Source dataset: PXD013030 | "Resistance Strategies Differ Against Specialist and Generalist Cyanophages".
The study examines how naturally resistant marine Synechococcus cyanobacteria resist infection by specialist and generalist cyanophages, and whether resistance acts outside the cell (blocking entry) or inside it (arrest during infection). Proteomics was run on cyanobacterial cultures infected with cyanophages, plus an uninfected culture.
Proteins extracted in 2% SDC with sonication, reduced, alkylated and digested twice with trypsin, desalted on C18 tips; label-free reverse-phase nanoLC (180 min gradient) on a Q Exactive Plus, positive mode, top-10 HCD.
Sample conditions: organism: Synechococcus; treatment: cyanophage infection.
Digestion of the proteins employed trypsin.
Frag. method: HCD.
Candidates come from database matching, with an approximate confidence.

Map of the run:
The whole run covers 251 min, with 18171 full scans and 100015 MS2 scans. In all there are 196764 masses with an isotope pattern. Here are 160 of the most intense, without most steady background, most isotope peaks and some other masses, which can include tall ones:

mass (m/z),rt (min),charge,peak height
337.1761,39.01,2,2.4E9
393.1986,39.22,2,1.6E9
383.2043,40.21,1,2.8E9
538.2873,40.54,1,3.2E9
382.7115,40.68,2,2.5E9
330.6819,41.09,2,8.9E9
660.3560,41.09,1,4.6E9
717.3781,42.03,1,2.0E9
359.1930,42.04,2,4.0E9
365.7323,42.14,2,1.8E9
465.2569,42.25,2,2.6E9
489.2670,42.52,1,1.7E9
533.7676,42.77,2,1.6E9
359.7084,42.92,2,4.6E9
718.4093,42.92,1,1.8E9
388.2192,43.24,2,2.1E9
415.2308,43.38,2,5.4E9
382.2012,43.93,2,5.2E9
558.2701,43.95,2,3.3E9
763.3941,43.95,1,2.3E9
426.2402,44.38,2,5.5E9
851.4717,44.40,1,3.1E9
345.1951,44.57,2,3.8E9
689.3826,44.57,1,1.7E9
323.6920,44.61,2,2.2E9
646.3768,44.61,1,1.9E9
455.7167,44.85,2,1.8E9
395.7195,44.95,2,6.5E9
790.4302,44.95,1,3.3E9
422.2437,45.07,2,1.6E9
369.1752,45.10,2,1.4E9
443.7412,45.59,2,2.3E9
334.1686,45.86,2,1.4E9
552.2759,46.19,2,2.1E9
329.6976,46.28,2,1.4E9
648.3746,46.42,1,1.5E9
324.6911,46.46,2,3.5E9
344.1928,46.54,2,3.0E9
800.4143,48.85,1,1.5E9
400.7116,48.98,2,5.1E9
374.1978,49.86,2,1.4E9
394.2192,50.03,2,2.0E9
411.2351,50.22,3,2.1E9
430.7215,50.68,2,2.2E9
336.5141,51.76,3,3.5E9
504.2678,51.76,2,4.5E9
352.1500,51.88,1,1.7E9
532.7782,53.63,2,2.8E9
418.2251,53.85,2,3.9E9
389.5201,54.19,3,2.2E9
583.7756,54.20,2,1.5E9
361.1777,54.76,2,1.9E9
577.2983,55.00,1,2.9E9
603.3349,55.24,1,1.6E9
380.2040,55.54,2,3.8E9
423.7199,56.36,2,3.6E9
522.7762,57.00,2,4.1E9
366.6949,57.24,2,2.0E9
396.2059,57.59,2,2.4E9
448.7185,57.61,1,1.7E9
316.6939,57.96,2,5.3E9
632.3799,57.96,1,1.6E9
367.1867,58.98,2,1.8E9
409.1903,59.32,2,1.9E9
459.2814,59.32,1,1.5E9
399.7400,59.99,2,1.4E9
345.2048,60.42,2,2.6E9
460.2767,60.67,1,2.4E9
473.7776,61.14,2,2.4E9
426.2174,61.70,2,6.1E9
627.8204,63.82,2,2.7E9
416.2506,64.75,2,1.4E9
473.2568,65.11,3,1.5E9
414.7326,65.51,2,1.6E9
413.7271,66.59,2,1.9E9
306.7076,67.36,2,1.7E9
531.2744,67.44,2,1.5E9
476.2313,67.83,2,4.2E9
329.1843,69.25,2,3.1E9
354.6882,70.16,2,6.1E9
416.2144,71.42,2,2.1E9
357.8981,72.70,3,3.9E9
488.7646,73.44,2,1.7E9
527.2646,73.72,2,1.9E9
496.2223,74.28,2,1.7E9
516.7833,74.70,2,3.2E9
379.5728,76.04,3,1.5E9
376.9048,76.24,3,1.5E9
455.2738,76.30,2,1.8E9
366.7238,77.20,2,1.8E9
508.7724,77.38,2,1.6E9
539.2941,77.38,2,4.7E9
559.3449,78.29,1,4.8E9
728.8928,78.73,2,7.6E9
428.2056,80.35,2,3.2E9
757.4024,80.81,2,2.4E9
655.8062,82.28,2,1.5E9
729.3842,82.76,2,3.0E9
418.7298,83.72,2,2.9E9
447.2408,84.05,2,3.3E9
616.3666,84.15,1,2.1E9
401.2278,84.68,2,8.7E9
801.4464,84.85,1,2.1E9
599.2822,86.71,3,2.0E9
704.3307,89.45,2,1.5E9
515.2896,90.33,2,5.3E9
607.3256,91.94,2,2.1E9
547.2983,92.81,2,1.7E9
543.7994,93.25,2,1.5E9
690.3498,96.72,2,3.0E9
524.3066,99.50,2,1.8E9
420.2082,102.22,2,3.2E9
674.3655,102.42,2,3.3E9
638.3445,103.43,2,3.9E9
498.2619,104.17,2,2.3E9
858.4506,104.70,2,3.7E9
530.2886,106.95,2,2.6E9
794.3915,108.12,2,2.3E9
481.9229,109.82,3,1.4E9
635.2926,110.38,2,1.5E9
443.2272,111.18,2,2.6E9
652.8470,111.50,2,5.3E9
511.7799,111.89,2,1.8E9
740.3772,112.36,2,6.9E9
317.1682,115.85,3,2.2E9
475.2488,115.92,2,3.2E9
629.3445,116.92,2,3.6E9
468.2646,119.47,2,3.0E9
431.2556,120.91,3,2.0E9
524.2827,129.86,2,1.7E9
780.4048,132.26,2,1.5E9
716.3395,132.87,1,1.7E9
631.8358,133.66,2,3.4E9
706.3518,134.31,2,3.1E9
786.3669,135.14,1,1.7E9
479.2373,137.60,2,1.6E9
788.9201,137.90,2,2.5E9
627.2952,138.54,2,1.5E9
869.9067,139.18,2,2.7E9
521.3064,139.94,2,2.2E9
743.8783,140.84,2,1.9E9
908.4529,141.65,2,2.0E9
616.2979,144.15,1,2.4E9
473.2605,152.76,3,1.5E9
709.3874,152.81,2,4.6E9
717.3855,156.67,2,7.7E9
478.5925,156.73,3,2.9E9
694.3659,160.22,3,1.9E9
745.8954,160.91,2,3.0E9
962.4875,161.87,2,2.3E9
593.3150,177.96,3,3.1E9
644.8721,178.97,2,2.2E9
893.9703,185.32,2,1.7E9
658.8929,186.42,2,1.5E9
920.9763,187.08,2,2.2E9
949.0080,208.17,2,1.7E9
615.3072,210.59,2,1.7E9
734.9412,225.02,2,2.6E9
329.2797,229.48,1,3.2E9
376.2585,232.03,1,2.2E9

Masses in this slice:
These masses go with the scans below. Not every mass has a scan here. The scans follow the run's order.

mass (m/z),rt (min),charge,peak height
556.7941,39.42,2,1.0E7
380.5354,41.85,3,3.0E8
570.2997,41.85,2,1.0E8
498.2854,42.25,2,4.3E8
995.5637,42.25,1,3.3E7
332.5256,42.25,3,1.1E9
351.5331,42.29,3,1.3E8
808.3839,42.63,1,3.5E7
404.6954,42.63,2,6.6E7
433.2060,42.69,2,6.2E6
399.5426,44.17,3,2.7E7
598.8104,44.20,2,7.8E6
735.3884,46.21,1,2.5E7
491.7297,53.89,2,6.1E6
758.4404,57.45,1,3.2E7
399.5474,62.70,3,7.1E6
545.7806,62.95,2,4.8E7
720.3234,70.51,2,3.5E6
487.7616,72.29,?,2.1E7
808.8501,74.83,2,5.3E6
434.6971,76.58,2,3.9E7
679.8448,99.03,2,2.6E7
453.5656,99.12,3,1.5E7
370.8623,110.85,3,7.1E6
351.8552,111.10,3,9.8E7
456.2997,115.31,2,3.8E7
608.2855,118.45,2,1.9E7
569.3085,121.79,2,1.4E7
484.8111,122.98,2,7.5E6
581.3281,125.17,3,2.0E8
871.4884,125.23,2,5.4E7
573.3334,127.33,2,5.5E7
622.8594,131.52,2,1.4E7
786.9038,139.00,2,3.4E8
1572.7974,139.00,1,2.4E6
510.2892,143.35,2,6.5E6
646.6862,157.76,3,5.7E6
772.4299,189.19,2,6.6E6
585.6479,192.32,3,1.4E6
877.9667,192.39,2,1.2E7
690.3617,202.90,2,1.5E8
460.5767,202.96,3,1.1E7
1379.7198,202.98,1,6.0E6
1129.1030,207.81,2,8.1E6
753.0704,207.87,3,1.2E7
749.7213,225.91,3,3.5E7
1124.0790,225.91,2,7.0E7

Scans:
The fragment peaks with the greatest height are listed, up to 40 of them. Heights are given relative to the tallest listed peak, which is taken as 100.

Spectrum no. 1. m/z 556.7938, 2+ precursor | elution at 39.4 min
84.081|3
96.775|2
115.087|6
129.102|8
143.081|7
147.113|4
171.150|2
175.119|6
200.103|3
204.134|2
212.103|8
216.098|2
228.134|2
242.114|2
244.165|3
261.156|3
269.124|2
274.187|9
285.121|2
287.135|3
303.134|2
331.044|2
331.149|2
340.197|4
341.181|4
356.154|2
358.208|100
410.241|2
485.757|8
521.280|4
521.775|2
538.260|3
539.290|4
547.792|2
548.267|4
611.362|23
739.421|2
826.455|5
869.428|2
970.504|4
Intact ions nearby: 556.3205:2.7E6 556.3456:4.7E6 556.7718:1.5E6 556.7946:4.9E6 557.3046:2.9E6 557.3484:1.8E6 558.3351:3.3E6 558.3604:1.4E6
Peptide candidates:
- AAGSSQPNRPK (0.99)
Peak labels:
- 84.081: imm(K-NH3)
- 115.087: a2
- 129.102: y1-H2O
- 143.081: b2
- 147.113: y1
- 200.103: b3
- 216.098: int AGS
- 244.165: y2
- 269.124: b4-H2O
- 287.135: b4
- 356.154: b5-H2O
- 485.757: y9^2
- 521.280: y10^2
- 547.792: p-H2O^2
- 611.362: y5
- 739.421: y6
- 826.455: y7
- 869.428: b9
- 970.504: y9

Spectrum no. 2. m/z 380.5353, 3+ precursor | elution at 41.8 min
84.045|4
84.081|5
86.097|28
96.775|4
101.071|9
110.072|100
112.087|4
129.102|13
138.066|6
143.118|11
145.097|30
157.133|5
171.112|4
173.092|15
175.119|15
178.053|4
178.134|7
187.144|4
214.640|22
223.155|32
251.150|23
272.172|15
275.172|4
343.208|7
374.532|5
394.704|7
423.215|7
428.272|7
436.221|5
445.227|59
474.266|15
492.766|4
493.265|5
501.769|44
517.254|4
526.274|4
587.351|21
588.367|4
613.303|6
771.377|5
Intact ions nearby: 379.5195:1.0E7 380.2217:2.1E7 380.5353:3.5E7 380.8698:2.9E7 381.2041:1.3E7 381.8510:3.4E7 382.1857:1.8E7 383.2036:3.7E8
Peptide candidates:
- HLTGTSDRPR (0.99)
Peak labels:
- 86.097: imm(L/I)
- 110.072: imm(H)
- 112.087: imm(R-NH3)
- 175.119: y1
- 214.640: y3^2
- 223.155: a2
- 251.150: b2
- 272.172: y2
- 374.532: p-H2O^3
- 394.704: y7^2
- 428.272: y3
- 436.221: y8-H2O^2
- 445.227: y8^2
- 492.766: y9-H2O^2
- 501.769: y9^2
- 526.274: y4-NH3
- 613.303: y5-NH3
- 771.377: y7-NH3

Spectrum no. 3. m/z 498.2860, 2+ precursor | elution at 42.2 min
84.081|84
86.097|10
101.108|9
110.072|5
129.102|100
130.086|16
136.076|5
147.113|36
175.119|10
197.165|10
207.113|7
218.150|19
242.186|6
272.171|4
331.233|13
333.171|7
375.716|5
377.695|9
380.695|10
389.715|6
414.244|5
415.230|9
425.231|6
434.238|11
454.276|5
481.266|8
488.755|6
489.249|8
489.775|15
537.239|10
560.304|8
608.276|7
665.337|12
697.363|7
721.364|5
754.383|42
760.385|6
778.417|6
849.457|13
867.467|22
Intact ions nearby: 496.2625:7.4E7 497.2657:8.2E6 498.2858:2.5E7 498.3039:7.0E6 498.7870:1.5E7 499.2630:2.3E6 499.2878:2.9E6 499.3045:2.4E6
Peptide candidates:
- KLGHNDLAK (0.99)
Peak labels:
- 84.081: imm(K-NH3)
- 86.097: imm(L/I)
- 101.108: a1
- 110.072: imm(H)
- 129.102: y1-H2O
- 130.086: y1-NH3
- 147.113: y1
- 218.150: y2
- 242.186: b2
- 331.233: y3
- 333.171: b6^2
- 377.695: y7^2
- 389.715: b7^2
- 425.231: b8^2
- 434.238: y8^2
- 489.775: p-NH3^2
- 560.304: y5
- 665.337: b6
- 697.363: y6
- 754.383: y7
- 778.417: b7
- 849.457: b8
- 867.467: y8

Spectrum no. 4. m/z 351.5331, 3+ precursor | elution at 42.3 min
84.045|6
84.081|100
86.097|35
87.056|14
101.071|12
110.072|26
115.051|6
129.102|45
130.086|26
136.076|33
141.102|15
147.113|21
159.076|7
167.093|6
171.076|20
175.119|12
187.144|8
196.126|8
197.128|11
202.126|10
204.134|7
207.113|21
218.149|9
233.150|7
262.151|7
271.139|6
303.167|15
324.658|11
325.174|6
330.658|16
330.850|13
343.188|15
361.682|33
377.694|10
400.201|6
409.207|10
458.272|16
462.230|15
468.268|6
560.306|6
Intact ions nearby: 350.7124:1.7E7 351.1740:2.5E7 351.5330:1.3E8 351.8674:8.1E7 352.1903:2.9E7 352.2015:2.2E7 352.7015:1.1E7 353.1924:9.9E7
Peptide candidates:
- KLGH[Carbamidomethyl]NDLAK (0.50)
- [Carbamidomethyl]-KLGHNDLAK (0.15)
- something else (0.35)
Peak labels, assuming the first:
- 84.081: imm(K-NH3)
- 86.097: imm(L/I)
- 87.056: imm(N)
- 110.072: imm(H)
- 129.102: y1-H2O
- 130.086: y1-NH3
- 141.102: b3-H2O^2
- 147.113: y1
- 218.149: y2
- 271.139: y7^3
- 361.682: b6^2
- 377.694: y6^2
- 560.306: y5

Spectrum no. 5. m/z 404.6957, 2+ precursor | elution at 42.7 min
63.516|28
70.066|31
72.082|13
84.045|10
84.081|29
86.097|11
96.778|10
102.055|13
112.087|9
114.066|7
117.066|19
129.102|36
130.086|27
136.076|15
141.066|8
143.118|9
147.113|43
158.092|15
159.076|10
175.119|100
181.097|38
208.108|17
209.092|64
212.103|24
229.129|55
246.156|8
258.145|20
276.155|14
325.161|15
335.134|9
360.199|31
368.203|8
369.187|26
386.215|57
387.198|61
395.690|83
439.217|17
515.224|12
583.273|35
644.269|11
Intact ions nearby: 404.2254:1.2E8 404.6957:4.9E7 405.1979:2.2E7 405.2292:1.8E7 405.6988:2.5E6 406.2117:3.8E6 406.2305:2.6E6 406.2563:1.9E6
Peptide candidates:
- QPGSYEK (0.95)
Peak labels:
- 70.066: imm(P)
- 84.045: imm(E-H2O)
- 84.081: imm(K-NH3)
- 102.055: imm(E)
- 129.102: y1-H2O
- 130.086: y1-NH3
- 136.076: imm(Y)
- 147.113: y1
- 208.108: b2-H2O
- 209.092: b2-NH3
- 258.145: y2-H2O
- 276.155: y2
- 395.690: p-H2O^2
- 439.217: y3
- 515.224: b5-H2O
- 583.273: y5
- 644.269: b6-H2O

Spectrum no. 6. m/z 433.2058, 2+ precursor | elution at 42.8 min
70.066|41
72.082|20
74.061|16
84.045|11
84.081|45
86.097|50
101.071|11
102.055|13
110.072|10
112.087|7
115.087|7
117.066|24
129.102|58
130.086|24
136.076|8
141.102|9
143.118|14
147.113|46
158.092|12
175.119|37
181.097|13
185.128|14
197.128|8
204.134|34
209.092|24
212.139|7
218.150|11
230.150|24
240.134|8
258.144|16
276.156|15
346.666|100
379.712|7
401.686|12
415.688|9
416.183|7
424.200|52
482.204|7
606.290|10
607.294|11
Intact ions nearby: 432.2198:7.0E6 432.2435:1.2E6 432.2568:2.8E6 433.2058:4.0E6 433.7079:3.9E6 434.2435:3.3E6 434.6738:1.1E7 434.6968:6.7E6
Peptide candidates: unknown

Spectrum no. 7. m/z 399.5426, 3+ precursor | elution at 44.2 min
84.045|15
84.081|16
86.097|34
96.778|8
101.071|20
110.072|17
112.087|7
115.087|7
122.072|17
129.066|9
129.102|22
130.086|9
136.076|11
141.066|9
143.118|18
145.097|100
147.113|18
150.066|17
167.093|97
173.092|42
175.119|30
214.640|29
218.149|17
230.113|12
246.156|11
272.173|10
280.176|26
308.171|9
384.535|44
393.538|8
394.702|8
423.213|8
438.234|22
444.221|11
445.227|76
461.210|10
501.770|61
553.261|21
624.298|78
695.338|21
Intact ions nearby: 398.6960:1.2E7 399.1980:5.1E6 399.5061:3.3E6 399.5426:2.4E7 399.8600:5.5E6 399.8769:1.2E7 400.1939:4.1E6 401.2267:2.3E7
Peptide candidates:
- [Carbamidomethyl]-HLTGTSDRPR (0.45)
- H[Carbamidomethyl]LTGTSDRPR (0.45)
Peak labels, assuming the first:
- 86.097: imm(L/I)
- 110.072: imm(H)
- 112.087: imm(R-NH3)
- 167.093: a1
- 175.119: y1
- 214.640: y3^2
- 272.173: y2
- 280.176: a2
- 308.171: b2
- 393.538: p-H2O^3
- 394.702: y7^2
- 445.227: y8^2
- 501.770: y9^2

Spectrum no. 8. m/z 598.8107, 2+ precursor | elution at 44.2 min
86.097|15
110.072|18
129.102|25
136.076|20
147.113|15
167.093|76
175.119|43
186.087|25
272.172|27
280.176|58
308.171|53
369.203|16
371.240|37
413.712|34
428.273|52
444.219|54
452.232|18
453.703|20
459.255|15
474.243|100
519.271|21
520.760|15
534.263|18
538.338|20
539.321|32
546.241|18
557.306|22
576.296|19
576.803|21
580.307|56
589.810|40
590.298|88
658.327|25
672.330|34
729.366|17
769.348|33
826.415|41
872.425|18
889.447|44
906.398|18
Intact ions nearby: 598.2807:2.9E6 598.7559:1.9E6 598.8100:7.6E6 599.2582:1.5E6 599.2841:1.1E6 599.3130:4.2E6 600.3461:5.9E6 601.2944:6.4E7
Peptide candidates:
- H[Carbamidomethyl]LTGTSDRPR (0.30)
- [Carbamidomethyl]-HLTGTSDRPR (0.05)
- something else (0.65)
Peak labels, assuming the first:
- 86.097: imm(L/I)
- 110.072: imm(H)
- 167.093: a1
- 175.119: y1
- 272.172: y2
- 280.176: a2
- 308.171: b2
- 428.273: y3
- 589.810: p-H2O^2
- 590.298: p-NH3^2
- 769.348: b7
- 872.425: y8-NH3
- 889.447: y8

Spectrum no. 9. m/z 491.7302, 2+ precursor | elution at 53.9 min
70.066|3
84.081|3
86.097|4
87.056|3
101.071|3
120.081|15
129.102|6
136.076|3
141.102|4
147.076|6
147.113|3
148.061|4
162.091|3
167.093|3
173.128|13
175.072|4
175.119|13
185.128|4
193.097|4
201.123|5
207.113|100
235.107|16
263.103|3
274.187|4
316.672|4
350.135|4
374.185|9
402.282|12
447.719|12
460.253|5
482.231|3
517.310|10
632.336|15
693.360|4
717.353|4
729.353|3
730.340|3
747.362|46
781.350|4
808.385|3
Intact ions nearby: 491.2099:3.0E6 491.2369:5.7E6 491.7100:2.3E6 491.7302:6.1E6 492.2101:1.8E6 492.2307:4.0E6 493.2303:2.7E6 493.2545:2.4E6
Peptide candidates:
- SSDSGSAMLK (0.90)
Peak labels:
- 84.081: imm(K-NH3)
- 86.097: imm(L/I)
- 129.102: y1-H2O
- 147.076: a2
- 147.113: y1
- 175.072: b2
- 693.360: y7
- 808.385: y8

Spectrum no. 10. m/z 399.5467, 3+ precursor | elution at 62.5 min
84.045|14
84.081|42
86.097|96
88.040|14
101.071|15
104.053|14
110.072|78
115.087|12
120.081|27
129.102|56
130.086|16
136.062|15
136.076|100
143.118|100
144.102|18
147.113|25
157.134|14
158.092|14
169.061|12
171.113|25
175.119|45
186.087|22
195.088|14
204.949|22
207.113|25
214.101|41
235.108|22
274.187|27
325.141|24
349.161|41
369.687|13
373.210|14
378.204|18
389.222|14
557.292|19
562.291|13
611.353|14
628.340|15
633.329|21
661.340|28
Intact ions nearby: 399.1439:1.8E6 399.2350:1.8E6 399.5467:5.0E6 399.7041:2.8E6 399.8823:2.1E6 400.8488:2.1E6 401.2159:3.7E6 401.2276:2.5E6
Peptide candidates:
- AVANETVDIHK (0.90)
Peak labels:
- 84.045: imm(E-H2O)
- 84.081: imm(K-NH3)
- 86.097: imm(L/I)
- 88.040: imm(D)
- 110.072: imm(H)
- 129.102: y1-H2O
- 130.086: y1-NH3
- 143.118: a2
- 147.113: y1
- 171.113: b2
- 611.353: y5

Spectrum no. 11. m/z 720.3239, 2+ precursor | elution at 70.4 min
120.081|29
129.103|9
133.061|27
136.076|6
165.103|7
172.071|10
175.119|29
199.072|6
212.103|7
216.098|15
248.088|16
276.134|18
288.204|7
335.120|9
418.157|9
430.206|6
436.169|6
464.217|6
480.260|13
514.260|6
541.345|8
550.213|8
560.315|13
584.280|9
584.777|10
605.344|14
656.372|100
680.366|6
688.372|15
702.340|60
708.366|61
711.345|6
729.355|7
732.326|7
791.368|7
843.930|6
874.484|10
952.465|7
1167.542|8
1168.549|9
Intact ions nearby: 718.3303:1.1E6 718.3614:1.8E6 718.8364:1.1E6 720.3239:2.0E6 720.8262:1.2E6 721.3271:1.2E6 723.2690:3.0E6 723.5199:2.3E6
Peptide candidates:
- FQTASQQVNTSDN (0.99)
Peak labels:
- 120.081: imm(F)
- 133.061: y1
- 248.088: y2
- 276.134: b2
- 335.120: y3
- 418.157: y4-H2O
- 430.206: b4-H2O
- 436.169: y4
- 550.213: y5
- 791.368: b7

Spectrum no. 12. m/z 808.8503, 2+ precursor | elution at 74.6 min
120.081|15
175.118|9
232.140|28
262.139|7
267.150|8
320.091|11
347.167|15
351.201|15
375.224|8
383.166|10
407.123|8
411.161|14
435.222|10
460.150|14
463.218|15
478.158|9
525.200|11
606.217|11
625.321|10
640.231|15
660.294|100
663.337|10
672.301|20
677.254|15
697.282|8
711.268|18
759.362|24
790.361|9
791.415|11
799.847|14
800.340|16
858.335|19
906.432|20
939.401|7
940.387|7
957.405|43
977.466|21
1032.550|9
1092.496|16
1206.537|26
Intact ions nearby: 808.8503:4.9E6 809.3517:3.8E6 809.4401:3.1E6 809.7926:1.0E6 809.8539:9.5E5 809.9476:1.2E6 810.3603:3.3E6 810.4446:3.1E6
Peptide candidates:
- GSEHNDAFVPTDDGR (0.99)
Peak labels:
- 120.081: imm(F)
- 175.118: y1
- 232.140: y2
- 347.167: y3
- 383.166: a4
- 411.161: b4
- 525.200: b5
- 640.231: b6
- 660.294: y6
- 672.301: y12^2
- 711.268: b7
- 759.362: y7
- 799.847: p-H2O^2
- 800.340: p-NH3^2
- 858.335: b8
- 906.432: y8
- 939.401: b9-H2O
- 940.387: b9-NH3
- 957.405: b9
- 977.466: y9
- 1092.496: y10
- 1206.537: y11

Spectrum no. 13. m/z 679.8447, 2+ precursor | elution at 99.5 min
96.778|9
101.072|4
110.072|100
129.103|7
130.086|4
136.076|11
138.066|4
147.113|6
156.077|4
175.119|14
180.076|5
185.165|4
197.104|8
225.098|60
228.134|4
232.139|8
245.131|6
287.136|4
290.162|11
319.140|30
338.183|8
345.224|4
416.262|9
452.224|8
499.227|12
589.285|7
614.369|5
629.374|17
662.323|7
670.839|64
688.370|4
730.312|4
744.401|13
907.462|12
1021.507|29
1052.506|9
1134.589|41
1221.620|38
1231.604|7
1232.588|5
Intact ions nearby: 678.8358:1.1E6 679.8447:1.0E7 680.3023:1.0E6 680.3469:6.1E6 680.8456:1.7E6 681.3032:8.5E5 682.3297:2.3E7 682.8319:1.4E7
Peptide candidates:
- HSLNYDNVALGR (0.99)
Peak labels:
- 110.072: imm(H)
- 136.076: imm(Y)
- 175.119: y1
- 197.104: a2
- 225.098: b2
- 228.134: int LN
- 232.139: y2
- 338.183: b3
- 345.224: y3
- 416.262: y4
- 452.224: b4
- 499.227: b9-NH3^2
- 629.374: y6
- 670.839: p-H2O^2
- 730.312: b6
- 744.401: y7
- 907.462: y8
- 1021.507: y9
- 1134.589: y10
- 1221.620: y11

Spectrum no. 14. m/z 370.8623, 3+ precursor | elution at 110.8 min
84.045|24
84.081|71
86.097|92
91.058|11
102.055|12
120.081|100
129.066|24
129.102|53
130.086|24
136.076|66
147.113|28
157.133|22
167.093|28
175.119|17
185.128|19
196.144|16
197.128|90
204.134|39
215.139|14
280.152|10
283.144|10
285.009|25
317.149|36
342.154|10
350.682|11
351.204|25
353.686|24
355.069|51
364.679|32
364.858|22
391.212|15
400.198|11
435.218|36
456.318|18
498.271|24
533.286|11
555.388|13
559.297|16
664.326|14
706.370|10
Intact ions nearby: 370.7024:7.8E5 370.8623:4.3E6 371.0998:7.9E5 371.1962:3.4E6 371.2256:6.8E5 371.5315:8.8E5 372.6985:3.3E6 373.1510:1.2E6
Peptide candidates:
- QIYFH[Carbamidomethyl]AFK (0.50)
- something else (0.50)
Peak labels:
- 84.045: imm(Q-NH3)
- 84.081: imm(K-NH3)
- 86.097: imm(L/I)
- 120.081: imm(F)
- 129.102: y1-H2O
- 130.086: y1-NH3
- 136.076: imm(Y)
- 147.113: y1
- 280.152: y4^2
- 342.154: int FH[Carbamidomethyl]
- 353.686: y5^2
- 364.679: b5-H2O^2
- 364.858: p-H2O^3
- 400.198: b6-H2O^2
- 435.218: y6^2
- 559.297: y4
- 706.370: y5

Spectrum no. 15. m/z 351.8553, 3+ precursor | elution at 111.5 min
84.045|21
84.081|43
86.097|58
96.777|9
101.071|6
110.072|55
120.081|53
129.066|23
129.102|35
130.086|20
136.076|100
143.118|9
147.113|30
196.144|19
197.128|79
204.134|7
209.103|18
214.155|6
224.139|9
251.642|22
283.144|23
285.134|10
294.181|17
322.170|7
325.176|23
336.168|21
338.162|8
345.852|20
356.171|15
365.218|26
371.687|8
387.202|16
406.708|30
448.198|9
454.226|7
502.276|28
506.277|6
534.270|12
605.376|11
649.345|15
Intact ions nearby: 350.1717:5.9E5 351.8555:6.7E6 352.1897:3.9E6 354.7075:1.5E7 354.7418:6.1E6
Peptide candidates:
- QIYFHAFK (0.99)
Peak labels:
- 84.045: imm(Q-NH3)
- 84.081: imm(K-NH3)
- 86.097: imm(L/I)
- 101.071: a1
- 110.072: imm(H)
- 120.081: imm(F)
- 129.102: y1-H2O
- 130.086: y1-NH3
- 136.076: imm(Y)
- 147.113: y1
- 209.103: int HA
- 214.155: a2
- 224.139: b2-H2O
- 251.642: y4^2
- 285.134: int FH
- 294.181: y2
- 325.176: y5^2
- 336.168: b5-H2O^2
- 345.852: p-H2O^3
- 356.171: int FHA
- 365.218: y3
- 371.687: b6-H2O^2
- 387.202: b3-H2O
- 406.708: y6^2
- 448.198: int YFH
- 454.226: b7^2
- 502.276: y4
- 534.270: b4-H2O
- 649.345: y5

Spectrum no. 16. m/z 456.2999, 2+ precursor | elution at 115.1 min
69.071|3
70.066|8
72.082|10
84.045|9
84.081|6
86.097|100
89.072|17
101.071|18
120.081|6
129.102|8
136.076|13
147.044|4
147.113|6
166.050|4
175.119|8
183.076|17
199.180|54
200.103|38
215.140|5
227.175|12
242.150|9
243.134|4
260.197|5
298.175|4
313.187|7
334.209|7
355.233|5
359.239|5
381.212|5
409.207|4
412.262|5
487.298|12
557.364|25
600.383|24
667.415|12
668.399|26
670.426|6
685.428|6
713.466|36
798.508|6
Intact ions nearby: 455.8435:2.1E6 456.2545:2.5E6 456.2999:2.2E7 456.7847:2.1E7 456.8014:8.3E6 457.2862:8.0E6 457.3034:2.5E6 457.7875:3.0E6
Peptide candidates:
- IIQPSLLK (0.99)
Peak labels:
- 70.066: imm(P)
- 84.045: imm(Q-NH3)
- 84.081: imm(K-NH3)
- 86.097: imm(L/I)
- 101.071: imm(Q)
- 129.102: y1-H2O
- 147.113: y1
- 199.180: a2
- 227.175: b2
- 242.150: int IQ
- 260.197: y2
- 298.175: int PSL
- 334.209: y6-H2O^2
- 355.233: b3
- 557.364: y5
- 667.415: y6-H2O
- 668.399: y6-NH3
- 685.428: y6
- 798.508: y7

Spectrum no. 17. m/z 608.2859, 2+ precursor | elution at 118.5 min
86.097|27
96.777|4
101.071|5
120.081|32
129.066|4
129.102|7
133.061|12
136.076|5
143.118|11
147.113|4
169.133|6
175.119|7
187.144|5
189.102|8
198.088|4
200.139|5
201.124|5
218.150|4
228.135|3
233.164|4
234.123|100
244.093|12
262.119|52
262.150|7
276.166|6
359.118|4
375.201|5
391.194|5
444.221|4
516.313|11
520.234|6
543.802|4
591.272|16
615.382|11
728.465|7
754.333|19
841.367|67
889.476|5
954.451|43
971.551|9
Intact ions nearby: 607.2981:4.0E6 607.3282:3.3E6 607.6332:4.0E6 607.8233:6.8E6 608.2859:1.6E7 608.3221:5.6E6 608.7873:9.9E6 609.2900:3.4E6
Peptide candidates:
- [Carbamidomethyl]-GFISYAEESR (0.65)
- something else (0.35)
Peak labels:
- 86.097: imm(L/I)
- 120.081: imm(F)
- 136.076: imm(Y)
- 175.119: y1
- 201.124: int IS
- 234.123: a2
- 262.119: b2
- 262.150: y2
- 375.201: b3
- 391.194: y3
- 444.221: b4-H2O
- 520.234: y4
- 591.272: y5
- 754.333: y6
- 841.367: y7
- 954.451: y8

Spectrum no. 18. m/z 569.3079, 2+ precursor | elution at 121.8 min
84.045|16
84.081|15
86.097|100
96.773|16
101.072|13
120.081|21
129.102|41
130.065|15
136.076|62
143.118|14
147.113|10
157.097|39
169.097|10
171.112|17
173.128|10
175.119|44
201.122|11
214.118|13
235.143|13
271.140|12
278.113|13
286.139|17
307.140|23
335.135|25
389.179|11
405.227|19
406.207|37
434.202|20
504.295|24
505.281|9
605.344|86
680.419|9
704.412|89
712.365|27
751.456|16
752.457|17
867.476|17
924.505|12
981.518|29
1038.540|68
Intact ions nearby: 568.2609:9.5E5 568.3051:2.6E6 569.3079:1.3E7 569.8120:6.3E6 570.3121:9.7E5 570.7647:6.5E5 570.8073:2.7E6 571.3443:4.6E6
Peptide candidates:
- VGGGYVTVMVR (0.99)
Peak labels:
- 129.102: a2
- 136.076: imm(Y)
- 157.097: b2
- 173.128: int VT-CO
- 175.119: y1
- 201.122: int VT
- 214.118: b3
- 271.140: b4
- 278.113: int GGY
- 335.135: int GGGY
- 405.227: y3
- 406.207: a5
- 434.202: b5
- 504.295: y4
- 605.344: y5
- 704.412: y6
- 867.476: y7
- 924.505: y8
- 981.518: y9
- 1038.540: y10

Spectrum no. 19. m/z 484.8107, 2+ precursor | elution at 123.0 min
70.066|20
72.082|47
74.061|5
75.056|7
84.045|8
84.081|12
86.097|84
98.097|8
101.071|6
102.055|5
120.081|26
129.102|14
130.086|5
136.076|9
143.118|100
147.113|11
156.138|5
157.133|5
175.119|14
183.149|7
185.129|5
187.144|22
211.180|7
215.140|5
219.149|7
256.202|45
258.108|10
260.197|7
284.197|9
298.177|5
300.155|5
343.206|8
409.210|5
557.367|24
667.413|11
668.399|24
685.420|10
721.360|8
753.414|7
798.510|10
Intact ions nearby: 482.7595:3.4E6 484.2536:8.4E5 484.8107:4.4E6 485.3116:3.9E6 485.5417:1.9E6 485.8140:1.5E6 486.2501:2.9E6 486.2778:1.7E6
Compared with scan 16, this peptide measures about 57.02 Da heavier. The peaks in common include scan 16's y1, y2, y5, y6 and y7. Shifted by that mass: that scan's b2 to 284.197.
Peptide candidates:
- [Carbamidomethyl]-IIQPSLLK (0.85)
- something else (0.15)
Peak labels:
- 70.066: imm(P)
- 84.045: imm(Q-NH3)
- 84.081: imm(K-NH3)
- 86.097: imm(L/I)
- 101.071: imm(Q)
- 129.102: y1-H2O
- 130.086: y1-NH3
- 143.118: a1
- 147.113: y1
- 256.202: a2
- 260.197: y2
- 284.197: b2
- 298.177: int PSL
- 557.367: y5
- 667.413: y6-H2O
- 668.399: y6-NH3
- 685.420: y6
- 798.510: y7

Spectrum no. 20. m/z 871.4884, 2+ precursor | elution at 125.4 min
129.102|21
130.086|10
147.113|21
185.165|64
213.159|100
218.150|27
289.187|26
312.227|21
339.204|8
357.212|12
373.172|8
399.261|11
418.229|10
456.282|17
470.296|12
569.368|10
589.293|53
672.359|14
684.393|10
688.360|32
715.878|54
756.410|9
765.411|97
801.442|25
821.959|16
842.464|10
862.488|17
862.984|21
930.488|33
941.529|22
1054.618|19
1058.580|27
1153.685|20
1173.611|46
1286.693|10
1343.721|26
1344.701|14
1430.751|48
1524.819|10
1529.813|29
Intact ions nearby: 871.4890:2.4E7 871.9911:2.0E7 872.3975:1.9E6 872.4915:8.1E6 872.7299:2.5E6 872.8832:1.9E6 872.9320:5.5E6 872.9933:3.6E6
Peptide candidates:
- VIVSGIDKELVGNEAAK (0.99)
Peak labels:
- 129.102: y1-H2O
- 130.086: y1-NH3
- 147.113: y1
- 185.165: a2
- 213.159: b2
- 218.150: y2
- 289.187: y3
- 312.227: b3
- 357.212: int IDK
- 373.172: int DKE
- 399.261: b4
- 418.229: y4
- 456.282: b5
- 470.296: int KELV
- 569.368: b6
- 589.293: y6
- 672.359: y13^2
- 684.393: b7
- 688.360: y7
- 715.878: y14^2
- 756.410: y15-H2O^2
- 765.411: y15^2
- 801.442: y8
- 821.959: y16^2
- 862.488: p-H2O^2
- 862.984: p-H2O^2 isotope
- 930.488: y9
- 941.529: b9
- 1054.618: b10
- 1058.580: y10
- 1153.685: b11
- 1173.611: y11
- 1286.693: y12
- 1343.721: y13
- 1430.751: y14
- 1524.819: b15
- 1529.813: y15

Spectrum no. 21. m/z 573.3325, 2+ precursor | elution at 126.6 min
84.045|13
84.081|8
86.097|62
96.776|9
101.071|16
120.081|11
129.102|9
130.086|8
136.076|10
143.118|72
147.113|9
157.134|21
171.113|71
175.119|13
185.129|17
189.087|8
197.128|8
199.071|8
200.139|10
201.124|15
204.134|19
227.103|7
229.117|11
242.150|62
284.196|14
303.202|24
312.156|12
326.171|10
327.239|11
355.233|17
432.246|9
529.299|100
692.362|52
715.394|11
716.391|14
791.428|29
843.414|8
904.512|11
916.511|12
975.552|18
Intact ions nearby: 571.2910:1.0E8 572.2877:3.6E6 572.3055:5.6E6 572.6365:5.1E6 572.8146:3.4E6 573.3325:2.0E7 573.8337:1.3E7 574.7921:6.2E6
Peptide candidates:
- AVALVYPE[Carbamidomethyl]VK (0.40)
- AVALVYPEVK[Carbamidomethyl] (0.05)
- something else (0.55)
Peak labels, assuming the first:
- 84.081: imm(K-NH3)
- 86.097: imm(L/I)
- 129.102: y1-H2O
- 130.086: y1-NH3
- 136.076: imm(Y)
- 143.118: a2
- 147.113: y1
- 157.134: int AL-CO
- 171.113: b2
- 185.129: int AL
- 242.150: b3
- 284.196: int VAL
- 327.239: a4
- 355.233: b4
- 432.246: y3
- 529.299: y4
- 692.362: y5
- 791.428: y6
- 904.512: y7
- 975.552: y8

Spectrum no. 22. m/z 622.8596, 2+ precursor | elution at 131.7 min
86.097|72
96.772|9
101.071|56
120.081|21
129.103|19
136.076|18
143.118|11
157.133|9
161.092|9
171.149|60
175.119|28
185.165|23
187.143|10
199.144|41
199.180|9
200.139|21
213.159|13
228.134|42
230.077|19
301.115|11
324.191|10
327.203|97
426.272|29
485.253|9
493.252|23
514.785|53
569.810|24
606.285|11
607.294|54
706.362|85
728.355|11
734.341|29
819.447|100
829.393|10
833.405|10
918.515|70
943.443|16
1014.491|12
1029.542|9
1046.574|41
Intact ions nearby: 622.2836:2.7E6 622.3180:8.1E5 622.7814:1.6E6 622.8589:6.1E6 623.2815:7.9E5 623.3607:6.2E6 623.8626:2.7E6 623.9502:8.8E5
Peptide candidates:
- VVQVIVNGFNR (0.99)
Peak labels:
- 86.097: imm(L/I)
- 101.071: imm(Q)
- 120.081: imm(F)
- 171.149: a2
- 175.119: y1
- 185.165: int VI-CO
- 199.144: b2
- 200.139: int VQ-CO
- 213.159: int VI
- 228.134: int VQ
- 327.203: b3
- 426.272: b4
- 493.252: y4
- 607.294: y5
- 706.362: y6
- 819.447: y7
- 918.515: y8
- 1029.542: y9-NH3
- 1046.574: y9

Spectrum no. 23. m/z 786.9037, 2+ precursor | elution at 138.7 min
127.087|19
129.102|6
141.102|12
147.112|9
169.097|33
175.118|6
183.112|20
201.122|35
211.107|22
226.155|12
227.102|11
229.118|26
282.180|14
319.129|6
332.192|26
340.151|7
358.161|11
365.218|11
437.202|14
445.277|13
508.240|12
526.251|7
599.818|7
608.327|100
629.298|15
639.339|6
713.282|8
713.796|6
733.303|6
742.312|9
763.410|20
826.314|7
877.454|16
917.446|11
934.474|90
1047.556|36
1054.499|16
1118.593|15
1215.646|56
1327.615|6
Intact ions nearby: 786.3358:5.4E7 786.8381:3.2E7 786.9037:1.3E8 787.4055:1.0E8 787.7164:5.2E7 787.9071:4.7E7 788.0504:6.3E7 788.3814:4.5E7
Peptide candidates:
- EVEPALGNGNFLGQK (0.99)
Peak labels:
- 129.102: y1-H2O
- 141.102: int PA-CO
- 147.112: y1
- 169.097: int PA
- 201.122: a2
- 211.107: b2-H2O
- 227.102: int EP
- 229.118: b2
- 282.180: int PAL
- 332.192: y3
- 340.151: b3-H2O
- 358.161: b3
- 437.202: b4-H2O
- 445.277: y4
- 508.240: b5-H2O
- 526.251: b5
- 599.818: y12-NH3^2
- 608.327: y12^2
- 639.339: b6
- 763.410: y7
- 877.454: y8
- 917.446: y9-NH3
- 934.474: y9
- 1047.556: y10
- 1118.593: y11
- 1215.646: y12

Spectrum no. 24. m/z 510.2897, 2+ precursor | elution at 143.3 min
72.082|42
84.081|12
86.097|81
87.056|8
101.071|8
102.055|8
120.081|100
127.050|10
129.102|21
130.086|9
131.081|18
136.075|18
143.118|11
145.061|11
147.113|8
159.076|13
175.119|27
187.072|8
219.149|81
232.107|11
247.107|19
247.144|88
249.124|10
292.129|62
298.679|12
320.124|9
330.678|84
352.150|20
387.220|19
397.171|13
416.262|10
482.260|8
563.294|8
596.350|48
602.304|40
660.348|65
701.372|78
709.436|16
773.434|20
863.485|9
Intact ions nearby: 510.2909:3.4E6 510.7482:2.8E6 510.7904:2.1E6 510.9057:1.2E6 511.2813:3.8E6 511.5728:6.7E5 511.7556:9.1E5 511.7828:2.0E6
Peptide candidates:
- FVLPM[Oxidation]AIGR (0.99)
Peak labels:
- 72.082: imm(V)
- 86.097: imm(L/I)
- 120.081: imm(F)
- 175.119: y1
- 219.149: a2
- 247.144: b2
- 298.679: y6-CH4SO^2
- 330.678: y6^2
- 387.220: y7^2
- 416.262: y4
- 563.294: y5
- 596.350: y6-CH4SO
- 660.348: y6
- 709.436: y7-CH4SO
- 773.434: y7

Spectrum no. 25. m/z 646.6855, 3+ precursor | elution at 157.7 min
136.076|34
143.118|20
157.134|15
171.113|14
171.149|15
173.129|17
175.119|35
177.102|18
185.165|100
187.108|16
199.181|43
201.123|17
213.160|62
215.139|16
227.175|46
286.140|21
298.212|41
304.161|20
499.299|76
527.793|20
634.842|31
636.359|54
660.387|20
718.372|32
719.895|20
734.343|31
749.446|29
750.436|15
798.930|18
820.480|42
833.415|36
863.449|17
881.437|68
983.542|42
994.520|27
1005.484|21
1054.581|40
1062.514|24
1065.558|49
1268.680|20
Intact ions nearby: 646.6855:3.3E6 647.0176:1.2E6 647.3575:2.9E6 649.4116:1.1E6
Peptide candidates:
- VLESAGIDVAYAIHPVAGR (0.99)
Peak labels:
- 136.076: imm(Y)
- 143.118: int GI-CO
- 171.113: int GI
- 175.119: y1
- 185.165: a2
- 213.160: b2
- 286.140: int GID
- 499.299: y5
- 527.793: y10^2
- 634.842: y12^2
- 636.359: y6
- 719.895: y14^2
- 749.446: y7
- 798.930: y16^2
- 820.480: y8
- 863.449: y17^2
- 983.542: y9
- 1054.581: y10
- 1268.680: y12

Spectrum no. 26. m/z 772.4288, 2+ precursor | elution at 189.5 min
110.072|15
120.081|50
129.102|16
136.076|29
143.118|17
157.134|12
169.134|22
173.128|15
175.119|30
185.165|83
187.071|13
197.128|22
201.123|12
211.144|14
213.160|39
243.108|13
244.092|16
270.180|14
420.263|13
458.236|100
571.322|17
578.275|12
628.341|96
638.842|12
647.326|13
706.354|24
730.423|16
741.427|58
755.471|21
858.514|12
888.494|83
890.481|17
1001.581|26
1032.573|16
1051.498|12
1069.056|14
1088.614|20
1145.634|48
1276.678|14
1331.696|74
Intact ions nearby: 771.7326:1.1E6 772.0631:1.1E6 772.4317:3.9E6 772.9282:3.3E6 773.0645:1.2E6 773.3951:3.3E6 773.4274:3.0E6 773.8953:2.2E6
Peptide candidates:
- LVGEGSLFLGLPGER (0.99)
Peak labels:
- 120.081: imm(F)
- 173.128: int SL-CO
- 175.119: y1
- 185.165: a2
- 187.071: int GE
- 201.123: int SL
- 211.144: int LP
- 213.160: b2
- 244.092: int GEG
- 270.180: b3
- 458.236: y4
- 571.322: y5
- 628.341: y6
- 741.427: y7
- 888.494: y8
- 1001.581: y9
- 1088.614: y10
- 1145.634: y11
- 1331.696: y13

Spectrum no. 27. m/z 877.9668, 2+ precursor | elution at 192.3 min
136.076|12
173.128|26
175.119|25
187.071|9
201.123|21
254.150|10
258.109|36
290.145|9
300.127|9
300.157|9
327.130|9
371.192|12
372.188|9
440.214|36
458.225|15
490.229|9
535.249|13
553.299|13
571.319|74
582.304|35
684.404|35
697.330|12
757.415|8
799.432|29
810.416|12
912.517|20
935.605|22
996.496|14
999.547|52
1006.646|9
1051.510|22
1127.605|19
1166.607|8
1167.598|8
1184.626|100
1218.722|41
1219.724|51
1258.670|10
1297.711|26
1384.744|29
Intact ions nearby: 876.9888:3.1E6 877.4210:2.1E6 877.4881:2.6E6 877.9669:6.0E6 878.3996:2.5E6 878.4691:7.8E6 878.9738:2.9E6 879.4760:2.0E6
Peptide candidates:
- AGELSLGQSLDLPALDR (0.99)
Peak labels:
- 173.128: int LS-CO
- 175.119: y1
- 187.071: int GE
- 201.123: int LS
- 258.109: b3
- 290.145: y2
- 300.157: int GEL
- 371.192: b4
- 440.214: b5-H2O
- 458.225: b5
- 553.299: b6-H2O
- 684.404: y6
- 799.432: y7
- 912.517: y8
- 999.547: y9
- 1127.605: y10
- 1166.607: b12-H2O
- 1167.598: b12-NH3
- 1184.626: b12
- 1297.711: y12
- 1384.744: y13

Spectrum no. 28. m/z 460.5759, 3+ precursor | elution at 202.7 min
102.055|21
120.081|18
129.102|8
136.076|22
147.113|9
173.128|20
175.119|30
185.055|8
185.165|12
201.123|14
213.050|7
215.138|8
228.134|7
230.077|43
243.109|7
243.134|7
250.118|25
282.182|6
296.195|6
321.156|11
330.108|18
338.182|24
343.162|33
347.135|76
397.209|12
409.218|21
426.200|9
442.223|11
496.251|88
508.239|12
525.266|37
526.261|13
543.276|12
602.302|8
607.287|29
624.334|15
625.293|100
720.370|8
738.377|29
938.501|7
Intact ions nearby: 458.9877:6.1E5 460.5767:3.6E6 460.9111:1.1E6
Peptide candidates:
- DNLVTVIESAYR (0.99)
Peak labels:
- 102.055: imm(E)
- 136.076: imm(Y)
- 173.128: int VT-CO
- 175.119: y1
- 201.123: int VT
- 213.050: b2-NH3
- 215.138: int IE-CO
- 228.134: int NL
- 230.077: b2
- 243.134: int IE
- 321.156: y2-NH3
- 338.182: y2
- 343.162: b3
- 409.218: y3
- 496.251: y4
- 525.266: b5-H2O
- 543.276: b5
- 607.287: y5-H2O
- 624.334: b6-H2O
- 625.293: y5
- 720.370: y6-H2O
- 738.377: y6
- 938.501: y8

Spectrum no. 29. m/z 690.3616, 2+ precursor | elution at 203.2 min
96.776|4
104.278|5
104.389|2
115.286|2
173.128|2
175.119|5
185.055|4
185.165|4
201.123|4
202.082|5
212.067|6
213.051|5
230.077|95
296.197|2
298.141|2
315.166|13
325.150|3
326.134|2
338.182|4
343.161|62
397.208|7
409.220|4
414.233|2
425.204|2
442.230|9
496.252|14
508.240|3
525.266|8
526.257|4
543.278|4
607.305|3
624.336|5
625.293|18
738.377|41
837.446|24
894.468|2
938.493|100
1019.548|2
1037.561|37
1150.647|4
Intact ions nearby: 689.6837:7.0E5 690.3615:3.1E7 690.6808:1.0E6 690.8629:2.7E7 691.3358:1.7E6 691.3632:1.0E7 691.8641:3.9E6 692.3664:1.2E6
Same neutral mass as scan 28, at another charge. Recurring here: scan 28's b5, y1, y2, y3, y4, y5, y6 and y8.
Peptide candidates:
- DNLVTVIESAYR (0.99)
Peak labels:
- 173.128: int VT-CO
- 175.119: y1
- 201.123: int VT
- 202.082: a2
- 212.067: b2-H2O
- 213.051: b2-NH3
- 230.077: b2
- 315.166: a3
- 325.150: b3-H2O
- 326.134: b3-NH3
- 338.182: y2
- 343.161: b3
- 409.220: y3
- 414.233: a4
- 425.204: b4-NH3
- 442.230: b4
- 496.252: y4
- 525.266: b5-H2O
- 543.278: b5
- 624.336: b6-H2O
- 625.293: y5
- 738.377: y6
- 837.446: y7
- 938.493: y8
- 1019.548: y9-H2O
- 1037.561: y9
- 1150.647: y10

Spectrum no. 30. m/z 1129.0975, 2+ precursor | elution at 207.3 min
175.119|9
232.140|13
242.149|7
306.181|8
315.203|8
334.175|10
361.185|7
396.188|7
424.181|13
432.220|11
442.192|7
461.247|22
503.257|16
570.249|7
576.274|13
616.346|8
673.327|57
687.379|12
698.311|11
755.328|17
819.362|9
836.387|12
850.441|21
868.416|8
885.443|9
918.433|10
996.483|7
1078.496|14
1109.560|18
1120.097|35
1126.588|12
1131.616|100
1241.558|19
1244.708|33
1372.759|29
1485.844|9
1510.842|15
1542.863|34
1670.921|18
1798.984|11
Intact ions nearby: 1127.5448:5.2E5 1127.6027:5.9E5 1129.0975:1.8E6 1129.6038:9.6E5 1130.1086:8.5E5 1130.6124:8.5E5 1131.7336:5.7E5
Peptide candidates:
- QGSSVQQGLQLPAIYALAAEGR (0.99)
Peak labels:
- 175.119: y1
- 232.140: y2
- 242.149: int LQ
- 361.185: y3
- 432.220: y4
- 442.192: b5-NH3
- 503.257: y5
- 570.249: b6-NH3
- 616.346: y6
- 687.379: y7
- 698.311: b7-NH3
- 755.328: b8-NH3
- 850.441: y8
- 868.416: b9-NH3
- 885.443: b9
- 996.483: b10-NH3
- 1109.560: b11-NH3
- 1120.097: p-H2O^2
- 1126.588: b11
- 1131.616: y11
- 1244.708: y12
- 1372.759: y13
- 1485.844: y14
- 1542.863: y15
- 1670.921: y16
- 1798.984: y17

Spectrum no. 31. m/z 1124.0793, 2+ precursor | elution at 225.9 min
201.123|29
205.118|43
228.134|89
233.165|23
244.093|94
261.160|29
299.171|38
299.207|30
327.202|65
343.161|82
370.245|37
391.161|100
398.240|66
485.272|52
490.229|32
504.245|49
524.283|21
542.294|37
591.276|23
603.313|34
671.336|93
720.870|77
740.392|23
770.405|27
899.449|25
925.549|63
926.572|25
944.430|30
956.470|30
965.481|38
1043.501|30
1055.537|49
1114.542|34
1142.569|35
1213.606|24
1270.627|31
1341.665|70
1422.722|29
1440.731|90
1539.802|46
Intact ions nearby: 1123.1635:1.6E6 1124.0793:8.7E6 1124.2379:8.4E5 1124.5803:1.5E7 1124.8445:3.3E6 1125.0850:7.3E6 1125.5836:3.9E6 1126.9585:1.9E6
Peptide candidates:
- GGIVASGPTSDLSQAVVDQFLSV (0.99)
Peak labels:
- 201.123: int LS
- 205.118: y2
- 228.134: b3
- 233.165: int FL-CO
- 244.093: int DQ
- 261.160: int FL
- 299.171: int QAV
- 299.207: a4
- 327.202: b4
- 343.161: int VDQ
- 370.245: a5
- 391.161: int DQF
- 398.240: b5
- 485.272: b6
- 490.229: int VDQF
- 504.245: int DQFL
- 524.283: b7-H2O
- 542.294: b7
- 740.392: b9
- 1055.537: b12
- 1142.569: b13
- 1270.627: b14
- 1341.665: b15
- 1422.722: b16-H2O
- 1440.731: b16
- 1539.802: b17

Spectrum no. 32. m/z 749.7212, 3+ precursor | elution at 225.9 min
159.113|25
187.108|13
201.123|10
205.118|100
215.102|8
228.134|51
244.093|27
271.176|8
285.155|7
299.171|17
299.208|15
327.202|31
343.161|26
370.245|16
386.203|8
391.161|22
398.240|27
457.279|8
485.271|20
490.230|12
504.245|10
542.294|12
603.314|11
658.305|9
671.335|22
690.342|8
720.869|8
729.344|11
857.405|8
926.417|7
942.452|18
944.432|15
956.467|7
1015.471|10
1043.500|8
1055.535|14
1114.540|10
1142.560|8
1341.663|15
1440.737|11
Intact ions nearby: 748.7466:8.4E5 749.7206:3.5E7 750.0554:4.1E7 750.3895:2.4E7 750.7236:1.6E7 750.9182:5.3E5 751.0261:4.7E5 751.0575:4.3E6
Same neutral mass as scan 31, in a different charge state and at about the same time. Recurring here: that scan's b5, b6, b7, b12, b13, b15, b16 and y2.
Peptide candidates:
- GGIVASGPTSDLSQAVVDQFLSV (0.99)
Peak labels:
- 187.108: y2-H2O
- 201.123: int LS
- 205.118: y2
- 215.102: int VD
- 228.134: b3
- 244.093: int DQ
- 299.171: int QAV
- 299.208: a4
- 327.202: b4
- 343.161: int VDQ
- 370.245: a5
- 386.203: int SQAV
- 391.161: int DQF
- 398.240: b5
- 457.279: a6
- 485.271: b6
- 490.230: int VDQF
- 504.245: int DQFL
- 542.294: b7
- 690.342: y6-H2O
- 942.452: b11
- 1055.535: b12
- 1142.560: b13
- 1341.663: b15
- 1440.737: b16

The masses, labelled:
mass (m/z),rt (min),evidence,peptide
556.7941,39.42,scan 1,AAGSSQPNRPK
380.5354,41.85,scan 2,HLTGTSDRPR
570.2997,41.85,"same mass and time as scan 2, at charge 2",HLTGTSDRPR
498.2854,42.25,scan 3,KLGHNDLAK
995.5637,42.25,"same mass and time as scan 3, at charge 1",KLGHNDLAK
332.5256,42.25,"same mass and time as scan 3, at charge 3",KLGHNDLAK
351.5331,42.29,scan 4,KLGH[Carbamidomethyl]NDLAK (only a guess)
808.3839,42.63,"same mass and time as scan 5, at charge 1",QPGSYEK
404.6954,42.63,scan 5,QPGSYEK
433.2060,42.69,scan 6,unassigned
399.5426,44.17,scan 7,[Carbamidomethyl]-HLTGTSDRPR (site uncertain)
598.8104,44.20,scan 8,H[Carbamidomethyl]LTGTSDRPR (only a guess)
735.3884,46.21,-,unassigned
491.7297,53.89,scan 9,SSDSGSAMLK
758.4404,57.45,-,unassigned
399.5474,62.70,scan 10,AVANETVDIHK
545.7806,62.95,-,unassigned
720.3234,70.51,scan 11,FQTASQQVNTSDN
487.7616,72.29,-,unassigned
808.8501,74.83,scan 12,GSEHNDAFVPTDDGR
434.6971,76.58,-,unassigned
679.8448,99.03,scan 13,HSLNYDNVALGR
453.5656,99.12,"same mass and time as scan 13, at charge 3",HSLNYDNVALGR
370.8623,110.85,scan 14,QIYFH[Carbamidomethyl]AFK (uncertain)
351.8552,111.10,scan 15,QIYFHAFK
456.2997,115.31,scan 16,IIQPSLLK
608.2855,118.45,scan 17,[Carbamidomethyl]-GFISYAEESR (uncertain)
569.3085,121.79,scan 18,VGGGYVTVMVR
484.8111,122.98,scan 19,[Carbamidomethyl]-IIQPSLLK
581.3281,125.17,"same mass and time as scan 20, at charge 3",VIVSGIDKELVGNEAAK
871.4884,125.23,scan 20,VIVSGIDKELVGNEAAK
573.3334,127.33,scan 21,AVALVYPE[Carbamidomethyl]VK (only a guess)
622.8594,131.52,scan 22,VVQVIVNGFNR
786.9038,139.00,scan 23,EVEPALGNGNFLGQK
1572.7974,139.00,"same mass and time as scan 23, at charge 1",EVEPALGNGNFLGQK
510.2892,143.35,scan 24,FVLPM[Oxidation]AIGR
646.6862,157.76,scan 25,VLESAGIDVAYAIHPVAGR
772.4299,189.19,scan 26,LVGEGSLFLGLPGER
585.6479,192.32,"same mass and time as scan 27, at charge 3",AGELSLGQSLDLPALDR
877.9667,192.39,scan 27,AGELSLGQSLDLPALDR
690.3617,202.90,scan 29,DNLVTVIESAYR
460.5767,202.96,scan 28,DNLVTVIESAYR
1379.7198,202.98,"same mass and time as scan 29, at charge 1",DNLVTVIESAYR
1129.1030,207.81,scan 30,QGSSVQQGLQLPAIYALAAEGR
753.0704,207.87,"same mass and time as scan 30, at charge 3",QGSSVQQGLQLPAIYALAAEGR
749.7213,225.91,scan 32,GGIVASGPTSDLSQAVVDQFLSV
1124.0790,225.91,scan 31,GGIVASGPTSDLSQAVVDQFLSV